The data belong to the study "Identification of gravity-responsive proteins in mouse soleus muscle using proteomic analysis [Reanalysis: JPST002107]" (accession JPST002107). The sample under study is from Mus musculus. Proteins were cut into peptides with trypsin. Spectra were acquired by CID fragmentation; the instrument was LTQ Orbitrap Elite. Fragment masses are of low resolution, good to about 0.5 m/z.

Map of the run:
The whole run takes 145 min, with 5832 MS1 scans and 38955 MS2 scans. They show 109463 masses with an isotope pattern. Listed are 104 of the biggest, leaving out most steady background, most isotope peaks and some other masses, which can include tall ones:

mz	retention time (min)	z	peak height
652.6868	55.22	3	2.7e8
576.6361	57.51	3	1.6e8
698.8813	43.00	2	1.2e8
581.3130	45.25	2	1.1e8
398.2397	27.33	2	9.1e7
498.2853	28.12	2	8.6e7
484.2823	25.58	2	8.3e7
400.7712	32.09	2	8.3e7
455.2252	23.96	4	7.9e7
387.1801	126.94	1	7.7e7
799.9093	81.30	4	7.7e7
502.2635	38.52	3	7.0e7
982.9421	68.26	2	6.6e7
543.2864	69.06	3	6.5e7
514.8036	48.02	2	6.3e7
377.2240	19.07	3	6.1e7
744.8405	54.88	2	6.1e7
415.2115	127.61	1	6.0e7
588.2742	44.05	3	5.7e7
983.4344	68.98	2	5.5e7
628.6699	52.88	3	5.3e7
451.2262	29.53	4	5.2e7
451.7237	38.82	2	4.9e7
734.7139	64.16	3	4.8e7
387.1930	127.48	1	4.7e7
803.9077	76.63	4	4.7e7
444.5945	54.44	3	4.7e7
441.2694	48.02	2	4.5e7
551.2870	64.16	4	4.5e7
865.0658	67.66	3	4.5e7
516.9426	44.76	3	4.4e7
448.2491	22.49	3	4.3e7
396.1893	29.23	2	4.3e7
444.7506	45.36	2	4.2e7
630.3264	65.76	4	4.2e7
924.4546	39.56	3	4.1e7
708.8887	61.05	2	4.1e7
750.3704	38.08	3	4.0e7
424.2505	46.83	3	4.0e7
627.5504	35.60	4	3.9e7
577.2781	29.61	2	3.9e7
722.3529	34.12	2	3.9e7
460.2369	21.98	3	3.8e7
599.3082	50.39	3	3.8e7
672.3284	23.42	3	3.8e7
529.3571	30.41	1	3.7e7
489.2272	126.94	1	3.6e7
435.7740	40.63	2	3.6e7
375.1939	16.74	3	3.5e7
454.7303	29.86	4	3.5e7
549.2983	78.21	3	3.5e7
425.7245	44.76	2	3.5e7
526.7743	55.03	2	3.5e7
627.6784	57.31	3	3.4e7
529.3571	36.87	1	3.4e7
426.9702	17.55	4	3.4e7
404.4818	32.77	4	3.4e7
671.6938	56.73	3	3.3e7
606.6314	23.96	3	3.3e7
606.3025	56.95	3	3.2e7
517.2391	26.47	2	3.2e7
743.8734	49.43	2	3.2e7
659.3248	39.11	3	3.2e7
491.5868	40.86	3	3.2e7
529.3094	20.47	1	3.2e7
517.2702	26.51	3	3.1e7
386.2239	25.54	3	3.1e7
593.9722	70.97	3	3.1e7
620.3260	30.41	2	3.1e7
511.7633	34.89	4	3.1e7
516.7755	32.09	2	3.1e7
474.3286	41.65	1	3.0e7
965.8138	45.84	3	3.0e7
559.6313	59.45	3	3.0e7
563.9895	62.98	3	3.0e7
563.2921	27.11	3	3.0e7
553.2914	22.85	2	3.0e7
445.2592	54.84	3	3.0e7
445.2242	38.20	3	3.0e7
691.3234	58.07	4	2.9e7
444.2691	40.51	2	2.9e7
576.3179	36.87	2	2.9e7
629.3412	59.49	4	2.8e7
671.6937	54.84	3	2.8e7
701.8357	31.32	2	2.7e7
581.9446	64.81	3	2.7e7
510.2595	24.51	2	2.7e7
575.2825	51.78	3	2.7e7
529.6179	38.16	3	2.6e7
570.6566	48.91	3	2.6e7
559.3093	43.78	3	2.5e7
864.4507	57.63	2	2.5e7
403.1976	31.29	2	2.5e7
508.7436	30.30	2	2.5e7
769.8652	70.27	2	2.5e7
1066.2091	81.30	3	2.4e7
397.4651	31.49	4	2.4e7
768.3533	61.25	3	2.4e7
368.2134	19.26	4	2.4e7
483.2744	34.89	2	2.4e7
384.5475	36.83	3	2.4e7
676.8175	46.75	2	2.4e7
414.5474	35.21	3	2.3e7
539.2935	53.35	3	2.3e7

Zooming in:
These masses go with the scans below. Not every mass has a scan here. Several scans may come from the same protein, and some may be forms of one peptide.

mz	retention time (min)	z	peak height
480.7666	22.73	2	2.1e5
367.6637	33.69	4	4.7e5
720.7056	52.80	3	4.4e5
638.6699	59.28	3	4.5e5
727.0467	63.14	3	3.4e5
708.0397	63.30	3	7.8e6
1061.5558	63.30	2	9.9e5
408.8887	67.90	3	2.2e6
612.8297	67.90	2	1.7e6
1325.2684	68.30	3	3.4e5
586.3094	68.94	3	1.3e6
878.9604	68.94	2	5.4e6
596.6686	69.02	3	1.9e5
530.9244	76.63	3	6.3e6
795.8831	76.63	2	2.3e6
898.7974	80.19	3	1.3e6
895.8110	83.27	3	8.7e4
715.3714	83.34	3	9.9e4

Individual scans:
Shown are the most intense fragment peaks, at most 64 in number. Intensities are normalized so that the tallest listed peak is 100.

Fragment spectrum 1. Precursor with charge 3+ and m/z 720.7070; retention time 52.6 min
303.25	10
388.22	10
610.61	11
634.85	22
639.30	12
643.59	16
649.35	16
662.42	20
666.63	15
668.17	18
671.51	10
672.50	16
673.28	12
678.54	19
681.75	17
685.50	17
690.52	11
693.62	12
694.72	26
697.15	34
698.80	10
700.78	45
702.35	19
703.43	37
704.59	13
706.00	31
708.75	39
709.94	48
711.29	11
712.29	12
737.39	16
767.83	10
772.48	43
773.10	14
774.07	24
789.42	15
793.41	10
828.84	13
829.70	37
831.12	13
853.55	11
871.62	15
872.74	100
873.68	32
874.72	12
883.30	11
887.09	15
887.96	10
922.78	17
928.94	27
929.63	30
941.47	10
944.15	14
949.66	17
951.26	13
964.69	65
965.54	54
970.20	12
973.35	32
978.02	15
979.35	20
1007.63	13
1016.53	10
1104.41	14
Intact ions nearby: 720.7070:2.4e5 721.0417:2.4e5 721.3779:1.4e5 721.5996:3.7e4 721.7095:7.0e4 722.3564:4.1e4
Peptide: [Carbamidomethyl]-ASTHETWAYGKEQILLQK
Posterior probability: 0.70
Not ruled out: ASTH[Carbamidomethyl]ETWAYGKEQILLQK (0.10); ASTHE[Carbamidomethyl]TWAYGKEQILLQK (0.05)
Same sequence; the site is what is uncertain.
Source protein: Alpha-actinin-2 (Actn2, Q9JI91), if the peptide is right
Fragments explained for the first candidate: 388.22 (y3); 610.61 (y10++); 700.78 (b12-H2O++); 709.94 (b12++); 774.07 (b13++); 789.42 (y13++); 871.62 (y7); 887.09 (b15++); 922.78 (y15++); 941.47 (b8); 973.35 (y16++); 1007.63 (b17++ or y17-H2O++); 1016.53 (y17++); 1104.41 (b9)

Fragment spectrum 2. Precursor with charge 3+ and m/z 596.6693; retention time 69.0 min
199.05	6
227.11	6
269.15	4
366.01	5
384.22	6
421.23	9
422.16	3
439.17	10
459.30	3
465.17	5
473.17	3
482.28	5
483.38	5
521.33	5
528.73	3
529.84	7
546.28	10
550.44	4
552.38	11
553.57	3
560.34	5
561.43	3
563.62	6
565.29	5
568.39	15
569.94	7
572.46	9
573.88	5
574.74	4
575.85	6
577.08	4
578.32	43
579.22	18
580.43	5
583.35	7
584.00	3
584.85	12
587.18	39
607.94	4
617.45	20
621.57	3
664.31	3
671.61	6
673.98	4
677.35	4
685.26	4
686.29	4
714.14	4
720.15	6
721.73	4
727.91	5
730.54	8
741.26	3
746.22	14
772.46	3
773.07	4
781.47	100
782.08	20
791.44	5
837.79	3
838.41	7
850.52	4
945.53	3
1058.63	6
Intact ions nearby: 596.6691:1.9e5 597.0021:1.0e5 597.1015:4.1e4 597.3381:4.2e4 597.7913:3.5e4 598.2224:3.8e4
Peptide: ILASDK[Carbamidomethyl]PYILAEELR
Posterior probability: 0.70
Not ruled out: none found
Source protein: Alpha-actinin-2 (Actn2, Q9JI91), if the peptide is right
Peaks accounted for: 227.11 (b2); 482.28 (b5-H2O); 529.84 (b9++); 546.28 (y4); 552.38 (y9++); 617.45 (y5); 685.26 (b6); 730.54 (y6); 746.22 (y12++); 781.47 (y13++); 945.53 (b8); 1058.63 (b9)

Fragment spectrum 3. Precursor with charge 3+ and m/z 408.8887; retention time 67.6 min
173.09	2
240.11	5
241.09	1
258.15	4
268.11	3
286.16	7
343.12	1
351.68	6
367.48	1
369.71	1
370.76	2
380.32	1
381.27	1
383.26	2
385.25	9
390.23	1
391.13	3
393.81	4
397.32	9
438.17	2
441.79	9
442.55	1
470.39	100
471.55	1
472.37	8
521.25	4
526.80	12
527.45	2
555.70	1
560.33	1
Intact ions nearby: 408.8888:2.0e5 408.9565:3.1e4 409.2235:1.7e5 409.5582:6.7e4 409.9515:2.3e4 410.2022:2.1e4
Peptide: DGLGLC[Carbamidomethyl]ALIHR
Posterior probability: 0.99
Not ruled out: none found
Source protein: Alpha-actinin-2 (Actn2, Q9JI91)
Peaks accounted for: 173.09 (b2); 258.15 (a3); 268.11 (b3-H2O); 286.16 (b3); 351.68 (y9+++); 385.25 (y6++); 441.79 (y7++); 470.39 (y8++); 521.25 (y4-NH3); 526.80 (y9++)

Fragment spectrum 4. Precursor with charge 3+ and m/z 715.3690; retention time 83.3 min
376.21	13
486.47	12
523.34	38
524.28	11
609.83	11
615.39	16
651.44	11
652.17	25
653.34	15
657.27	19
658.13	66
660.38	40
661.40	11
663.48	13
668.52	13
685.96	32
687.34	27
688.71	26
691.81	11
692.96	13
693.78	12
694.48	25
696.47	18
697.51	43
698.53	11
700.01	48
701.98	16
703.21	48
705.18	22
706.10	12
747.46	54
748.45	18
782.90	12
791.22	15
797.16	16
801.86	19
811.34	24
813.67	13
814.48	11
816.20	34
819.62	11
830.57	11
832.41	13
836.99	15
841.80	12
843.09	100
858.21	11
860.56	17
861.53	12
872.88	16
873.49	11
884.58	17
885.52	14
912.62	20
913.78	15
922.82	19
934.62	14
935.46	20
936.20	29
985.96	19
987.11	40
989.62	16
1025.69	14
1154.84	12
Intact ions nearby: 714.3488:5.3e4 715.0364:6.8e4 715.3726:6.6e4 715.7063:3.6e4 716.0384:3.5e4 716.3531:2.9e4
Peptide: VSIPRDIMIEELSHFSNR via the M+1 peak
Posterior probability: 0.90
Not ruled out: none found
Source protein: Myozenin-2 (Myoz2, Q9JJW5)
Peaks accounted for: 376.21 (y3); 523.34 (y4); 524.28 (y4 isotope); 660.38 (y5); 661.40 (y5 isotope); 668.52 (b6); 747.46 (y6); 748.45 (y6 isotope); 811.34 (b14++); 860.56 (y7); 861.53 (y7 isotope); 884.58 (b15++ or a8); 912.62 (b8); 922.82 (y15++); 989.62 (y8); 1025.69 (b9); 1154.84 (b10)

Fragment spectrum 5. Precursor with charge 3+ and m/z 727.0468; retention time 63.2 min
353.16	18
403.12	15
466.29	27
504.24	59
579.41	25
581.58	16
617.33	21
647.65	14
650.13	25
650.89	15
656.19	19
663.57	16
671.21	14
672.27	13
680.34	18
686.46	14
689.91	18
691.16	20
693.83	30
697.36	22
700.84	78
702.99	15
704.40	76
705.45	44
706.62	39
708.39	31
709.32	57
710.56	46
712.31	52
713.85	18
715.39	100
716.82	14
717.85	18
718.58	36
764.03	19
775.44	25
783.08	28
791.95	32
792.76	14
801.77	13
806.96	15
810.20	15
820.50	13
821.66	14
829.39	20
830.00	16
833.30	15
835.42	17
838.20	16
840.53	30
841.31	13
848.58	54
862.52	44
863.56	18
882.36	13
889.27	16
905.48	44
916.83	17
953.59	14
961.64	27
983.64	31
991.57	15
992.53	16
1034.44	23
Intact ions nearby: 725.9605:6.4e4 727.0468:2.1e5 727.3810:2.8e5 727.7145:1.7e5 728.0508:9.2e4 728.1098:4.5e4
Peptide: EQILLQK[Carbamidomethyl]DYESASLTEVR
Posterior probability: 0.45
Not ruled out: EQILLQKD[Carbamidomethyl]YESASLTEVR (0.20); EQILLQKDYE[Carbamidomethyl]SASLTEVR (0.05)
Same sequence; the site is what is uncertain.
Source protein: Alpha-actinin-2 (Actn2, Q9JI91), if the peptide is right
Fragments explained for the first candidate: 353.16 (b3-H2O or y6++); 403.12 (y3); 466.29 (b4-H2O); 504.24 (y4); 579.41 (b5-H2O); 617.33 (y5); 702.99 (b11++); 704.40 (y6); 705.45 (y6 isotope); 775.44 (y7); 791.95 (y13++); 848.58 (y14++); 862.52 (y8); 863.56 (y8 isotope); 889.27 (b15++); 953.59 (b16++); 961.64 (y16++); 991.57 (y9)

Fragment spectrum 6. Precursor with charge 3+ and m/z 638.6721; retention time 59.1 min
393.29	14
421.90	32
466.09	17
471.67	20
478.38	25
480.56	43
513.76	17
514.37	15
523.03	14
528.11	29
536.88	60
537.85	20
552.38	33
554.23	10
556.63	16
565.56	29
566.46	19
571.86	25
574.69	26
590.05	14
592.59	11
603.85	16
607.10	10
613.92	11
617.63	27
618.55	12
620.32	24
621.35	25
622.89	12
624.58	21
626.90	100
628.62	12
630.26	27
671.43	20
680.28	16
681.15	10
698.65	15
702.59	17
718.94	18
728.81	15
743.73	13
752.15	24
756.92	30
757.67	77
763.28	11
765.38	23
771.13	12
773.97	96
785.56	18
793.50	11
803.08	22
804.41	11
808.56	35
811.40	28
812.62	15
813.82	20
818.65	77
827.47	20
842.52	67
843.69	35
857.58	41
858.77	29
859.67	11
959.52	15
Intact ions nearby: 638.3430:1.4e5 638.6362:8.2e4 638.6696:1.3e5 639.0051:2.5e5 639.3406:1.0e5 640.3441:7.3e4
Peptide: RQFAAQAN[Deamidated]AIGPWIQNK
Posterior probability: 0.75
Not ruled out: RQFAAQ[Deamidated]ANAIGPWIQNK (0.10); RQ[Deamidated]FAAQANAIGPWIQNK (0.05)
Same sequence; the site is what is uncertain.
Source protein: Alpha-actinin-2 (Actn2, Q9JI91)
Fragments explained for the first candidate: 421.90 (y7++); 478.38 (y8++); 480.56 (b9++); 513.76 (y9++); 536.88 (b10++); 565.56 (b11++); 607.10 (y11++); 613.92 (b12++); 785.56 (y6); 818.65 (b15-H2O++); 827.47 (b15++); 842.52 (y7); 843.69 (y7 isotope); 959.52 (b9)

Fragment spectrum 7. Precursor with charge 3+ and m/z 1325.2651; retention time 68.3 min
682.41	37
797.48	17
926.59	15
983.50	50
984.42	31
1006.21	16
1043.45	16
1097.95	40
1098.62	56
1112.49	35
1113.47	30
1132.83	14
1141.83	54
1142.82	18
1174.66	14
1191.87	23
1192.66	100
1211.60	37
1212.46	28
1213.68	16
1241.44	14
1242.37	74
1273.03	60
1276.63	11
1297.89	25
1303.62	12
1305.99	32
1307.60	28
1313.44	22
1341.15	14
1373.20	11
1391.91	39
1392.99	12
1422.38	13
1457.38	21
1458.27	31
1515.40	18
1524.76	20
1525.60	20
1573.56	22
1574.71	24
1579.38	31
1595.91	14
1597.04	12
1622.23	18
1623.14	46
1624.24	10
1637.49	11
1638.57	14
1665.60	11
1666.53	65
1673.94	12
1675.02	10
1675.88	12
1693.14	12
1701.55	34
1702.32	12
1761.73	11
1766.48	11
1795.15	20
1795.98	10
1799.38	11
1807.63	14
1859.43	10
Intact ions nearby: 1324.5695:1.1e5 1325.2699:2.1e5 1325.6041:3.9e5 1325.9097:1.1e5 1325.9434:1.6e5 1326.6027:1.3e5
Peptide: QQEGEASSQ[Deamidated]DMTAQVTSPSGKTEAAEIVEGEDSAYSVR
Posterior probability: 0.50
Not ruled out: QQEGEASSQDMTAQ[Deamidated]VTSPSGKTEAAEIVEGEDSAYSVR (0.10); QQ[Deamidated]EGEASSQDMTAQVTSPSGKTEAAEIVEGEDSAYSVR (0.10); Q[Deamidated]QEGEASSQDMTAQVTSPSGKTEAAEIVEGEDSAYSVR (0.10)
Same sequence; the site is what is uncertain.
Source protein: Filamin-C (Flnc, Q8VHX6), if the peptide is right
Fragments explained for the first candidate: 682.41 (y6); 797.48 (y7); 926.59 (y8); 983.50 (y9); 984.42 (y9 isotope); 1006.21 (y19++); 1043.45 (b10-H2O); 1097.95 (y21++); 1112.49 (y10); 1113.47 (y10 isotope); 1141.83 (y22++); 1211.60 (y11); 1212.46 (y11 isotope); 1305.99 (y25++); 1341.15 (y26++); 1373.20 (b27-H2O++); 1391.91 (y27++); 1457.38 (y28++); 1524.76 (y14); 1525.60 (y14 isotope); 1574.71 (b15-NH3); 1579.38 (y30++); 1595.91 (y15); 1597.04 (y15 isotope); 1623.14 (y31++); 1666.53 (y32++); 1701.55 (y33++); 1761.73 (b17-H2O); 1766.48 (y34++); 1795.15 (y35++); 1807.63 (b35++); 1859.43 (y36++)

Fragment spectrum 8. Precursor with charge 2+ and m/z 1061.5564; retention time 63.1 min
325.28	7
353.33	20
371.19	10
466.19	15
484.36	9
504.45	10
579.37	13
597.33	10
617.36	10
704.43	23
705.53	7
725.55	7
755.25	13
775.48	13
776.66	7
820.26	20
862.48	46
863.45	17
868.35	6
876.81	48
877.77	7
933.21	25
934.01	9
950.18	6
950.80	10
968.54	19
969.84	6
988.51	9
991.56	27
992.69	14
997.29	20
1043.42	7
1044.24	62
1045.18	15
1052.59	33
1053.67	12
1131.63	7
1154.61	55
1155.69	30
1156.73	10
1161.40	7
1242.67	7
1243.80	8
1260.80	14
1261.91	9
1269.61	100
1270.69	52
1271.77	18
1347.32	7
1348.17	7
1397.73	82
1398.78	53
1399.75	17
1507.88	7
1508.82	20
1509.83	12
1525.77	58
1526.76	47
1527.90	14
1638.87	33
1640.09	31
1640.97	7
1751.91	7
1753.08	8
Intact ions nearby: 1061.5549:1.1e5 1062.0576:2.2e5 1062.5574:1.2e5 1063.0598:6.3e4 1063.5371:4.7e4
Peptide: EQILLQKDYESASLTEVR
Posterior probability: 0.99
Not ruled out: none found
Source protein: Alpha-actinin-2 (Actn2, Q9JI91)
Peaks accounted for: 353.33 (b3-H2O); 371.19 (b3); 466.19 (b4-H2O); 484.36 (b4); 504.45 (y4); 579.37 (b5-H2O); 597.33 (b5); 617.36 (y5); 704.43 (y6); 705.53 (y6 isotope); 725.55 (b6); 775.48 (y7); 776.66 (y7 isotope); 820.26 (y14++); 862.48 (y8); 863.45 (y8 isotope); 876.81 (y15++); 933.21 (y16++); 968.54 (b8); 991.56 (y9); 992.69 (y9 isotope); 997.29 (y17++); 1052.59 (precursor-H2O++); 1131.63 (b9); 1154.61 (y10); 1155.69 (y10 isotope); 1242.67 (b10-H2O); 1243.80 (b10-NH3); 1260.80 (b10); 1261.91 (b10 isotope); 1269.61 (y11); 1270.69 (y11 isotope); 1397.73 (y12); 1398.78 (y12 isotope); 1507.88 (y13-H2O); 1508.82 (y13-NH3); 1509.83 (y13-NH3 isotope); 1525.77 (y13); 1526.76 (y13 isotope); 1638.87 (y14); 1751.91 (y15); 1753.08 (y15 isotope)

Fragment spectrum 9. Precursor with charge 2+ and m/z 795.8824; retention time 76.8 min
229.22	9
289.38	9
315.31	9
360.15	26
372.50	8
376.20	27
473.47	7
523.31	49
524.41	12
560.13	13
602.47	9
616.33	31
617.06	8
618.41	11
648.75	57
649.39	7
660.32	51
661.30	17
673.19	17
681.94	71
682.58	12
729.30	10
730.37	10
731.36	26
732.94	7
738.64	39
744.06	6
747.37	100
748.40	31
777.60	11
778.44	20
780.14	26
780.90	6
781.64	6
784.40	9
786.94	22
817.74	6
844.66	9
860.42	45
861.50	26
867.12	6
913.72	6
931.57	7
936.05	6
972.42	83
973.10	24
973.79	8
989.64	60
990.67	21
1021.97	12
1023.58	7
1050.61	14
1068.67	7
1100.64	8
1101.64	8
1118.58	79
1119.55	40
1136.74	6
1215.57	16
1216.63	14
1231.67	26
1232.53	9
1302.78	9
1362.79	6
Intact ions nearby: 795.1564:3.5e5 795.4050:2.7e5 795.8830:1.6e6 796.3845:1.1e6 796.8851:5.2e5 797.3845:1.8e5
Peptide: DIMIEELSHFSNR
Posterior probability: 0.99
Not ruled out: none found
Source protein: Myozenin-2 (Myoz2, Q9JJW5)
Peaks accounted for: 229.22 (b2); 289.38 (y2); 360.15 (b3); 376.20 (y3); 523.31 (y4); 524.41 (y4 isotope); 560.13 (y9++); 602.47 (b5); 616.33 (y10++); 660.32 (y5); 661.30 (y5 isotope); 681.94 (y11++); 729.30 (y6-H2O or y12-H2O++); 730.37 (y6-NH3); 731.36 (b6); 738.64 (y12++); 747.37 (y6); 748.40 (y6 isotope); 786.94 (precursor-H2O++); 860.42 (y7); 861.50 (y7 isotope); 931.57 (b8); 989.64 (y8); 990.67 (y8 isotope); 1050.61 (b9-H2O); 1068.67 (b9); 1100.64 (y9-H2O); 1118.58 (y9); 1119.55 (y9 isotope); 1215.57 (b10); 1216.63 (b10 isotope); 1231.67 (y10); 1232.53 (y10 isotope); 1302.78 (b11); 1362.79 (y11)

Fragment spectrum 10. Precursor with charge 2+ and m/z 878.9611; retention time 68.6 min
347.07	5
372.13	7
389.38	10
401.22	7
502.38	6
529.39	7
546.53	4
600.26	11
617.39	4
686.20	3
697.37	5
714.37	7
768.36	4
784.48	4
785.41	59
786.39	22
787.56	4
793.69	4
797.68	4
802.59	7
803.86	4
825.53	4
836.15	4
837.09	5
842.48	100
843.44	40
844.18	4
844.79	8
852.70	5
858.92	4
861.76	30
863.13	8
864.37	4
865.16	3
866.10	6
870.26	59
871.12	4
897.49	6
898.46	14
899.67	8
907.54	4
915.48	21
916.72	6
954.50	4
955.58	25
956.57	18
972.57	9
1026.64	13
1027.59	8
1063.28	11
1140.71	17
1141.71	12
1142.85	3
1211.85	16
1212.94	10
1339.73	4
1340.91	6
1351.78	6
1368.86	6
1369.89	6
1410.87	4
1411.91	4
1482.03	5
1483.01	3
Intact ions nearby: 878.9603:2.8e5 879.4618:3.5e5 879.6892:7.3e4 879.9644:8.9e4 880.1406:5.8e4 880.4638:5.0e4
Peptide: QFAAQANAIGPWIQNK
Posterior probability: 0.99
Not ruled out: none found
Source protein: Alpha-actinin-2 (Actn2, Q9JI91)
Peaks accounted for: 389.38 (y3); 401.22 (b4-NH3); 502.38 (y4); 529.39 (b5-NH3); 600.26 (b6-NH3); 617.39 (b6); 714.37 (b7-NH3); 784.48 (b8-H2O); 785.41 (y6); 786.39 (y6 isotope); 802.59 (b8); 825.53 (y7-NH3); 842.48 (y7); 843.44 (y7 isotope); 870.26 (precursor-H2O++); 897.49 (b9-H2O); 898.46 (b9-NH3); 915.48 (b9); 954.50 (b10-H2O); 955.58 (y8); 956.57 (y8 isotope); 972.57 (b10); 1026.64 (y9); 1027.59 (y9 isotope); 1140.71 (y10); 1141.71 (y10 isotope); 1211.85 (y11); 1212.94 (y11 isotope); 1339.73 (y12); 1351.78 (b13-NH3); 1368.86 (b13); 1369.89 (b13 isotope); 1410.87 (y13); 1411.91 (y13 isotope)

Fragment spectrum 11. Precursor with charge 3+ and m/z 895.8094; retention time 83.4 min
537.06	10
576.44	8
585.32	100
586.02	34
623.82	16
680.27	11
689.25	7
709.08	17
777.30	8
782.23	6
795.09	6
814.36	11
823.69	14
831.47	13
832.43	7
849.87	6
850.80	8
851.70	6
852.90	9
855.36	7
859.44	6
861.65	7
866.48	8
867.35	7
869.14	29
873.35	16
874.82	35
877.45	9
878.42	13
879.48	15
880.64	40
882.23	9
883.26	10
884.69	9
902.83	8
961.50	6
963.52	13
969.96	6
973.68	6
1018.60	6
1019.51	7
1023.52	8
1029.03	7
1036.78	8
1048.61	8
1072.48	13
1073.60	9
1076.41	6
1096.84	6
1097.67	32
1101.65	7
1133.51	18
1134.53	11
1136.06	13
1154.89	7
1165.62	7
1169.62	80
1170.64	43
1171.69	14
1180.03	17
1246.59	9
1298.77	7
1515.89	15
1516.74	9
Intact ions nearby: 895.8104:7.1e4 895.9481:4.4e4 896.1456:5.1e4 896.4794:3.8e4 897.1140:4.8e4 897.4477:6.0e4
Peptide: no reliable match

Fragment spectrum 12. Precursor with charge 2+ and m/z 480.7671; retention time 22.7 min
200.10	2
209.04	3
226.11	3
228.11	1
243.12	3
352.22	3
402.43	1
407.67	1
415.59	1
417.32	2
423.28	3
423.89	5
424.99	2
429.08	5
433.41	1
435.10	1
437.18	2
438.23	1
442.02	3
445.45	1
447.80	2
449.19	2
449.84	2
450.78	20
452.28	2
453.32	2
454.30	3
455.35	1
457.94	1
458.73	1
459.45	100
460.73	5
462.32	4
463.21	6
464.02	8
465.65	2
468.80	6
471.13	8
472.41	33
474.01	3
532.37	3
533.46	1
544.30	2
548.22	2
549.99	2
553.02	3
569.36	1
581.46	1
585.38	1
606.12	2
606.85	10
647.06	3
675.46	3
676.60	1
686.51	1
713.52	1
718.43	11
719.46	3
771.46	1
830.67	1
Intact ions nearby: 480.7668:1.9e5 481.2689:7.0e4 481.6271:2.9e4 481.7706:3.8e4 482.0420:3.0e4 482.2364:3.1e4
Peptide: NKWDK[Carbamyl]VK
Posterior probability: 0.55
Not ruled out: NKWDKVK[Carbamyl] (0.20)
Same sequence; the site is what is uncertain.
Source protein: Alpha-actinin-2 (Actn2, Q9JI91), if the peptide is right
Fragments explained for the first candidate: 226.11 (b2-NH3); 243.12 (b2); 417.32 (y3); 423.89 (y6++); 429.08 (b3); 532.37 (y4); 533.46 (y4 isotope); 718.43 (y5); 719.46 (y5 isotope)

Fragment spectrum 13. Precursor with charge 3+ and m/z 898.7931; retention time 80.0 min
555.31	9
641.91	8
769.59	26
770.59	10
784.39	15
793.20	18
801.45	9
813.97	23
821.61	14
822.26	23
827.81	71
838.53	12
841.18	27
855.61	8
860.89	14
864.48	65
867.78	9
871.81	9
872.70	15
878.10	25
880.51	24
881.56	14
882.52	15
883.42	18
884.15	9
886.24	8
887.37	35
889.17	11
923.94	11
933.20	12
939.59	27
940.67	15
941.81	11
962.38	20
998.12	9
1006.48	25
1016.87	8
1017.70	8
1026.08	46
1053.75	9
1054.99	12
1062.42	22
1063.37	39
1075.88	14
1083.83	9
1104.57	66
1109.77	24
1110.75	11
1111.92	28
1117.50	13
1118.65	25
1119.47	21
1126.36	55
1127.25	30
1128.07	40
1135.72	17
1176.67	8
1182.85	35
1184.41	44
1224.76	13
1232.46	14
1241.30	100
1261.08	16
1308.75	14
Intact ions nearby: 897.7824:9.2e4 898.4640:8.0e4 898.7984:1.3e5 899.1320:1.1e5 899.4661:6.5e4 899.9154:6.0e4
Peptide: NVNIQN[Deamidated]FHTSWKDGLGLC[Carbamidomethyl]ALIHR
Posterior probability: 0.20
Not ruled out: NVN[Deamidated]IQNFHTSWKDGLGLC[Carbamidomethyl]ALIHR (0.05)
Same sequence; the site is what is uncertain.
Source protein: Alpha-actinin-2 (Actn2, Q9JI91), if the peptide is right
Fragments explained for the first candidate: 769.59 (y6); 770.59 (y6 isotope); 822.26 (b14++); 827.81 (y21+++); 882.52 (y7); 939.59 (y8); 940.67 (y8 isotope); 1006.48 (y17++); 1063.37 (y18++); 1109.77 (y10); 1110.75 (y10 isotope); 1135.72 (b20++); 1184.41 (y20++); 1224.76 (y11); 1241.30 (y21++); 1261.08 (b22++)

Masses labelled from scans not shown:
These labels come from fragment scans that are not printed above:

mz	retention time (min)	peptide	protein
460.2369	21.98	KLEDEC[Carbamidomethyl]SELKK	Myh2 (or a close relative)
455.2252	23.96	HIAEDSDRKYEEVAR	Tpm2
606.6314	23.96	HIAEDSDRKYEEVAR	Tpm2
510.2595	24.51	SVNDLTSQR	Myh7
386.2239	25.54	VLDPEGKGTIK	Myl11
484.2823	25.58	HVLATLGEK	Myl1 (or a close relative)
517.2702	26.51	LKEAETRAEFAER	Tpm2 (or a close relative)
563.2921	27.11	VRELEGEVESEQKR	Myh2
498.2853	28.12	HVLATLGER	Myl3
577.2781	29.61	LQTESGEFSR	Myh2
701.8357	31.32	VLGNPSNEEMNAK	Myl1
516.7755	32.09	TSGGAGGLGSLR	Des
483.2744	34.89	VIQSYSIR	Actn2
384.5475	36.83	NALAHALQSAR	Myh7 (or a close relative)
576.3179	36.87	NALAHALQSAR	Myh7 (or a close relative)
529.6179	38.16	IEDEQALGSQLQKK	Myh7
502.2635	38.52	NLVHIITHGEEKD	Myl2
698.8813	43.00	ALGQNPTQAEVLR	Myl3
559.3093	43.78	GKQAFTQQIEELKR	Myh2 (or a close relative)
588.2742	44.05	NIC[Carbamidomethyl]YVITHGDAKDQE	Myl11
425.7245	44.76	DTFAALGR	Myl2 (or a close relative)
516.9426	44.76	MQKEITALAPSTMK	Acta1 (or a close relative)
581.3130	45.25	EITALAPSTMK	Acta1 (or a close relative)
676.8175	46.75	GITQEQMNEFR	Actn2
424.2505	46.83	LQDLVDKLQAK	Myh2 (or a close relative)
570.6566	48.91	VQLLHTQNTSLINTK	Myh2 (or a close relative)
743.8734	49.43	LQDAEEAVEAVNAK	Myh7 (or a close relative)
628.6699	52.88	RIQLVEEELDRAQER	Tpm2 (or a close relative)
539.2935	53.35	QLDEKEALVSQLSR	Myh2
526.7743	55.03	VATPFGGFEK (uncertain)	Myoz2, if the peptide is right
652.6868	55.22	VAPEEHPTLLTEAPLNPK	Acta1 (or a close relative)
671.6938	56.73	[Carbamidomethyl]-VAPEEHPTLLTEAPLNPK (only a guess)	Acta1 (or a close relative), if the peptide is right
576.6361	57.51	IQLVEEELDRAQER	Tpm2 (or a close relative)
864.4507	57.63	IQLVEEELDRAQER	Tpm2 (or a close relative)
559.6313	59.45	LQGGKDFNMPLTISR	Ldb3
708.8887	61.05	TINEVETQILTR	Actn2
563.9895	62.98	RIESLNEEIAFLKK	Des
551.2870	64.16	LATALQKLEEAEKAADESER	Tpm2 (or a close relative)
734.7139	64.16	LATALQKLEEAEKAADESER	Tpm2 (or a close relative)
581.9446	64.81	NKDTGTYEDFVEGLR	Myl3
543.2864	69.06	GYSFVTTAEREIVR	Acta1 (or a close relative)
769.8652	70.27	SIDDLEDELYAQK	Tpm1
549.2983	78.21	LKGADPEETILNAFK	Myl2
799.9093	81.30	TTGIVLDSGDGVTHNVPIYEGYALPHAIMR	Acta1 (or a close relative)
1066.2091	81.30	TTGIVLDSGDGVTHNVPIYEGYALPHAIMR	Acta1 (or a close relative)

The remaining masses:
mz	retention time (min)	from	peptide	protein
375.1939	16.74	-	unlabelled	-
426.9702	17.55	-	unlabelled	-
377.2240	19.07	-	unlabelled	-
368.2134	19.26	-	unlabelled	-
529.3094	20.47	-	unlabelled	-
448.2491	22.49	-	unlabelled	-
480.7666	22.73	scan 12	NKWDK[Carbamyl]VK (uncertain)	Actn2, if the peptide is right
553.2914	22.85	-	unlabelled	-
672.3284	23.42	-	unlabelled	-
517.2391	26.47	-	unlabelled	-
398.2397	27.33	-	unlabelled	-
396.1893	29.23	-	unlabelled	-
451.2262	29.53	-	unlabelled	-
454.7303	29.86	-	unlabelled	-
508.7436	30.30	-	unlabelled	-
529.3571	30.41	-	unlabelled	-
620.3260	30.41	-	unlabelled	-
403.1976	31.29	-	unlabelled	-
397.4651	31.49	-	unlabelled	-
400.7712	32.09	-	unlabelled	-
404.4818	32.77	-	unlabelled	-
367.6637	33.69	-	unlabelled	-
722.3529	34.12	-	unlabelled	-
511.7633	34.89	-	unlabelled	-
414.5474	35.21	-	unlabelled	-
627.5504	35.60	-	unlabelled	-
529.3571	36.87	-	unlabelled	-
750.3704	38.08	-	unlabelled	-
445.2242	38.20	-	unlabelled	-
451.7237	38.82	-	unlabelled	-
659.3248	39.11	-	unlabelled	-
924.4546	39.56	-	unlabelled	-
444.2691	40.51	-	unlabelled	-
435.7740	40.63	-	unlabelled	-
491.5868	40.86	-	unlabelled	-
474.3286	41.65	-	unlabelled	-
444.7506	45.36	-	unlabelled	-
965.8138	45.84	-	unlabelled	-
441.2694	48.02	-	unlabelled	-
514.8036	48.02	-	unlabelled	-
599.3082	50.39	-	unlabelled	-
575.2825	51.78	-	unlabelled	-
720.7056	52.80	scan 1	[Carbamidomethyl]-ASTHETWAYGKEQILLQK (uncertain)	Actn2, if the peptide is right
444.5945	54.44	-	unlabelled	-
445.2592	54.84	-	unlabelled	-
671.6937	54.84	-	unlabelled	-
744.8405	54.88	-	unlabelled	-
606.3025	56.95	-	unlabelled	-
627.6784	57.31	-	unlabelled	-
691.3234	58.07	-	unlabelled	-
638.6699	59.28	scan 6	RQFAAQAN[Deamidated]AIGPWIQNK (site uncertain)	Actn2
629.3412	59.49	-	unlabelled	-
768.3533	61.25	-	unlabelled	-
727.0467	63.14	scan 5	EQILLQK[Carbamidomethyl]DYESASLTEVR (only a guess)	Actn2, if the peptide is right
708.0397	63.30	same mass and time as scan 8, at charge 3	EQILLQKDYESASLTEVR	Actn2
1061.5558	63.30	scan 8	EQILLQKDYESASLTEVR	Actn2
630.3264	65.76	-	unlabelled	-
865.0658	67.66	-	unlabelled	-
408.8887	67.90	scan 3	DGLGLC[Carbamidomethyl]ALIHR	Actn2
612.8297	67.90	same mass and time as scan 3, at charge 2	DGLGLC[Carbamidomethyl]ALIHR	Actn2
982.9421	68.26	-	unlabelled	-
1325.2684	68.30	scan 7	QQEGEASSQ[Deamidated]DMTAQVTSPSGKTEAAEIVEGEDSAYSVR (uncertain)	Flnc, if the peptide is right
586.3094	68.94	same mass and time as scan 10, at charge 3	QFAAQANAIGPWIQNK	Actn2
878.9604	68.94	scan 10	QFAAQANAIGPWIQNK	Actn2
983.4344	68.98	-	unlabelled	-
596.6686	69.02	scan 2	ILASDK[Carbamidomethyl]PYILAEELR (uncertain)	Actn2, if the peptide is right
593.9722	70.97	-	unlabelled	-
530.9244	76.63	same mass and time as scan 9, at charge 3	DIMIEELSHFSNR	Myoz2
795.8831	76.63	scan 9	DIMIEELSHFSNR	Myoz2
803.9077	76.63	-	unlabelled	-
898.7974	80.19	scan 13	NVNIQN[Deamidated]FHTSWKDGLGLC[Carbamidomethyl]ALIHR (only a guess)	Actn2, if the peptide is right
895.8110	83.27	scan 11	unlabelled	-
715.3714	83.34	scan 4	VSIPRDIMIEELSHFSNR via the M+1 peak	Myoz2
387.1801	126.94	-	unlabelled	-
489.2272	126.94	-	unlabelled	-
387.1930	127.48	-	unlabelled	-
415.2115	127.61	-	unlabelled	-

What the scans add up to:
- Scans 3, 6, 8 and 10: 4 peptides of Alpha-actinin-2 (Actn2, Q9JI91). These scans cover residues 182-192, 421-438 and 640-656 of its 894 residues. Scans 1, 2, 5, 12 and 13 may belong here too.
- Scans 4 and 9: 2 peptides of Myozenin-2 (Myoz2, Q9JJW5). These scans cover residues 36-53 of its 264 residues.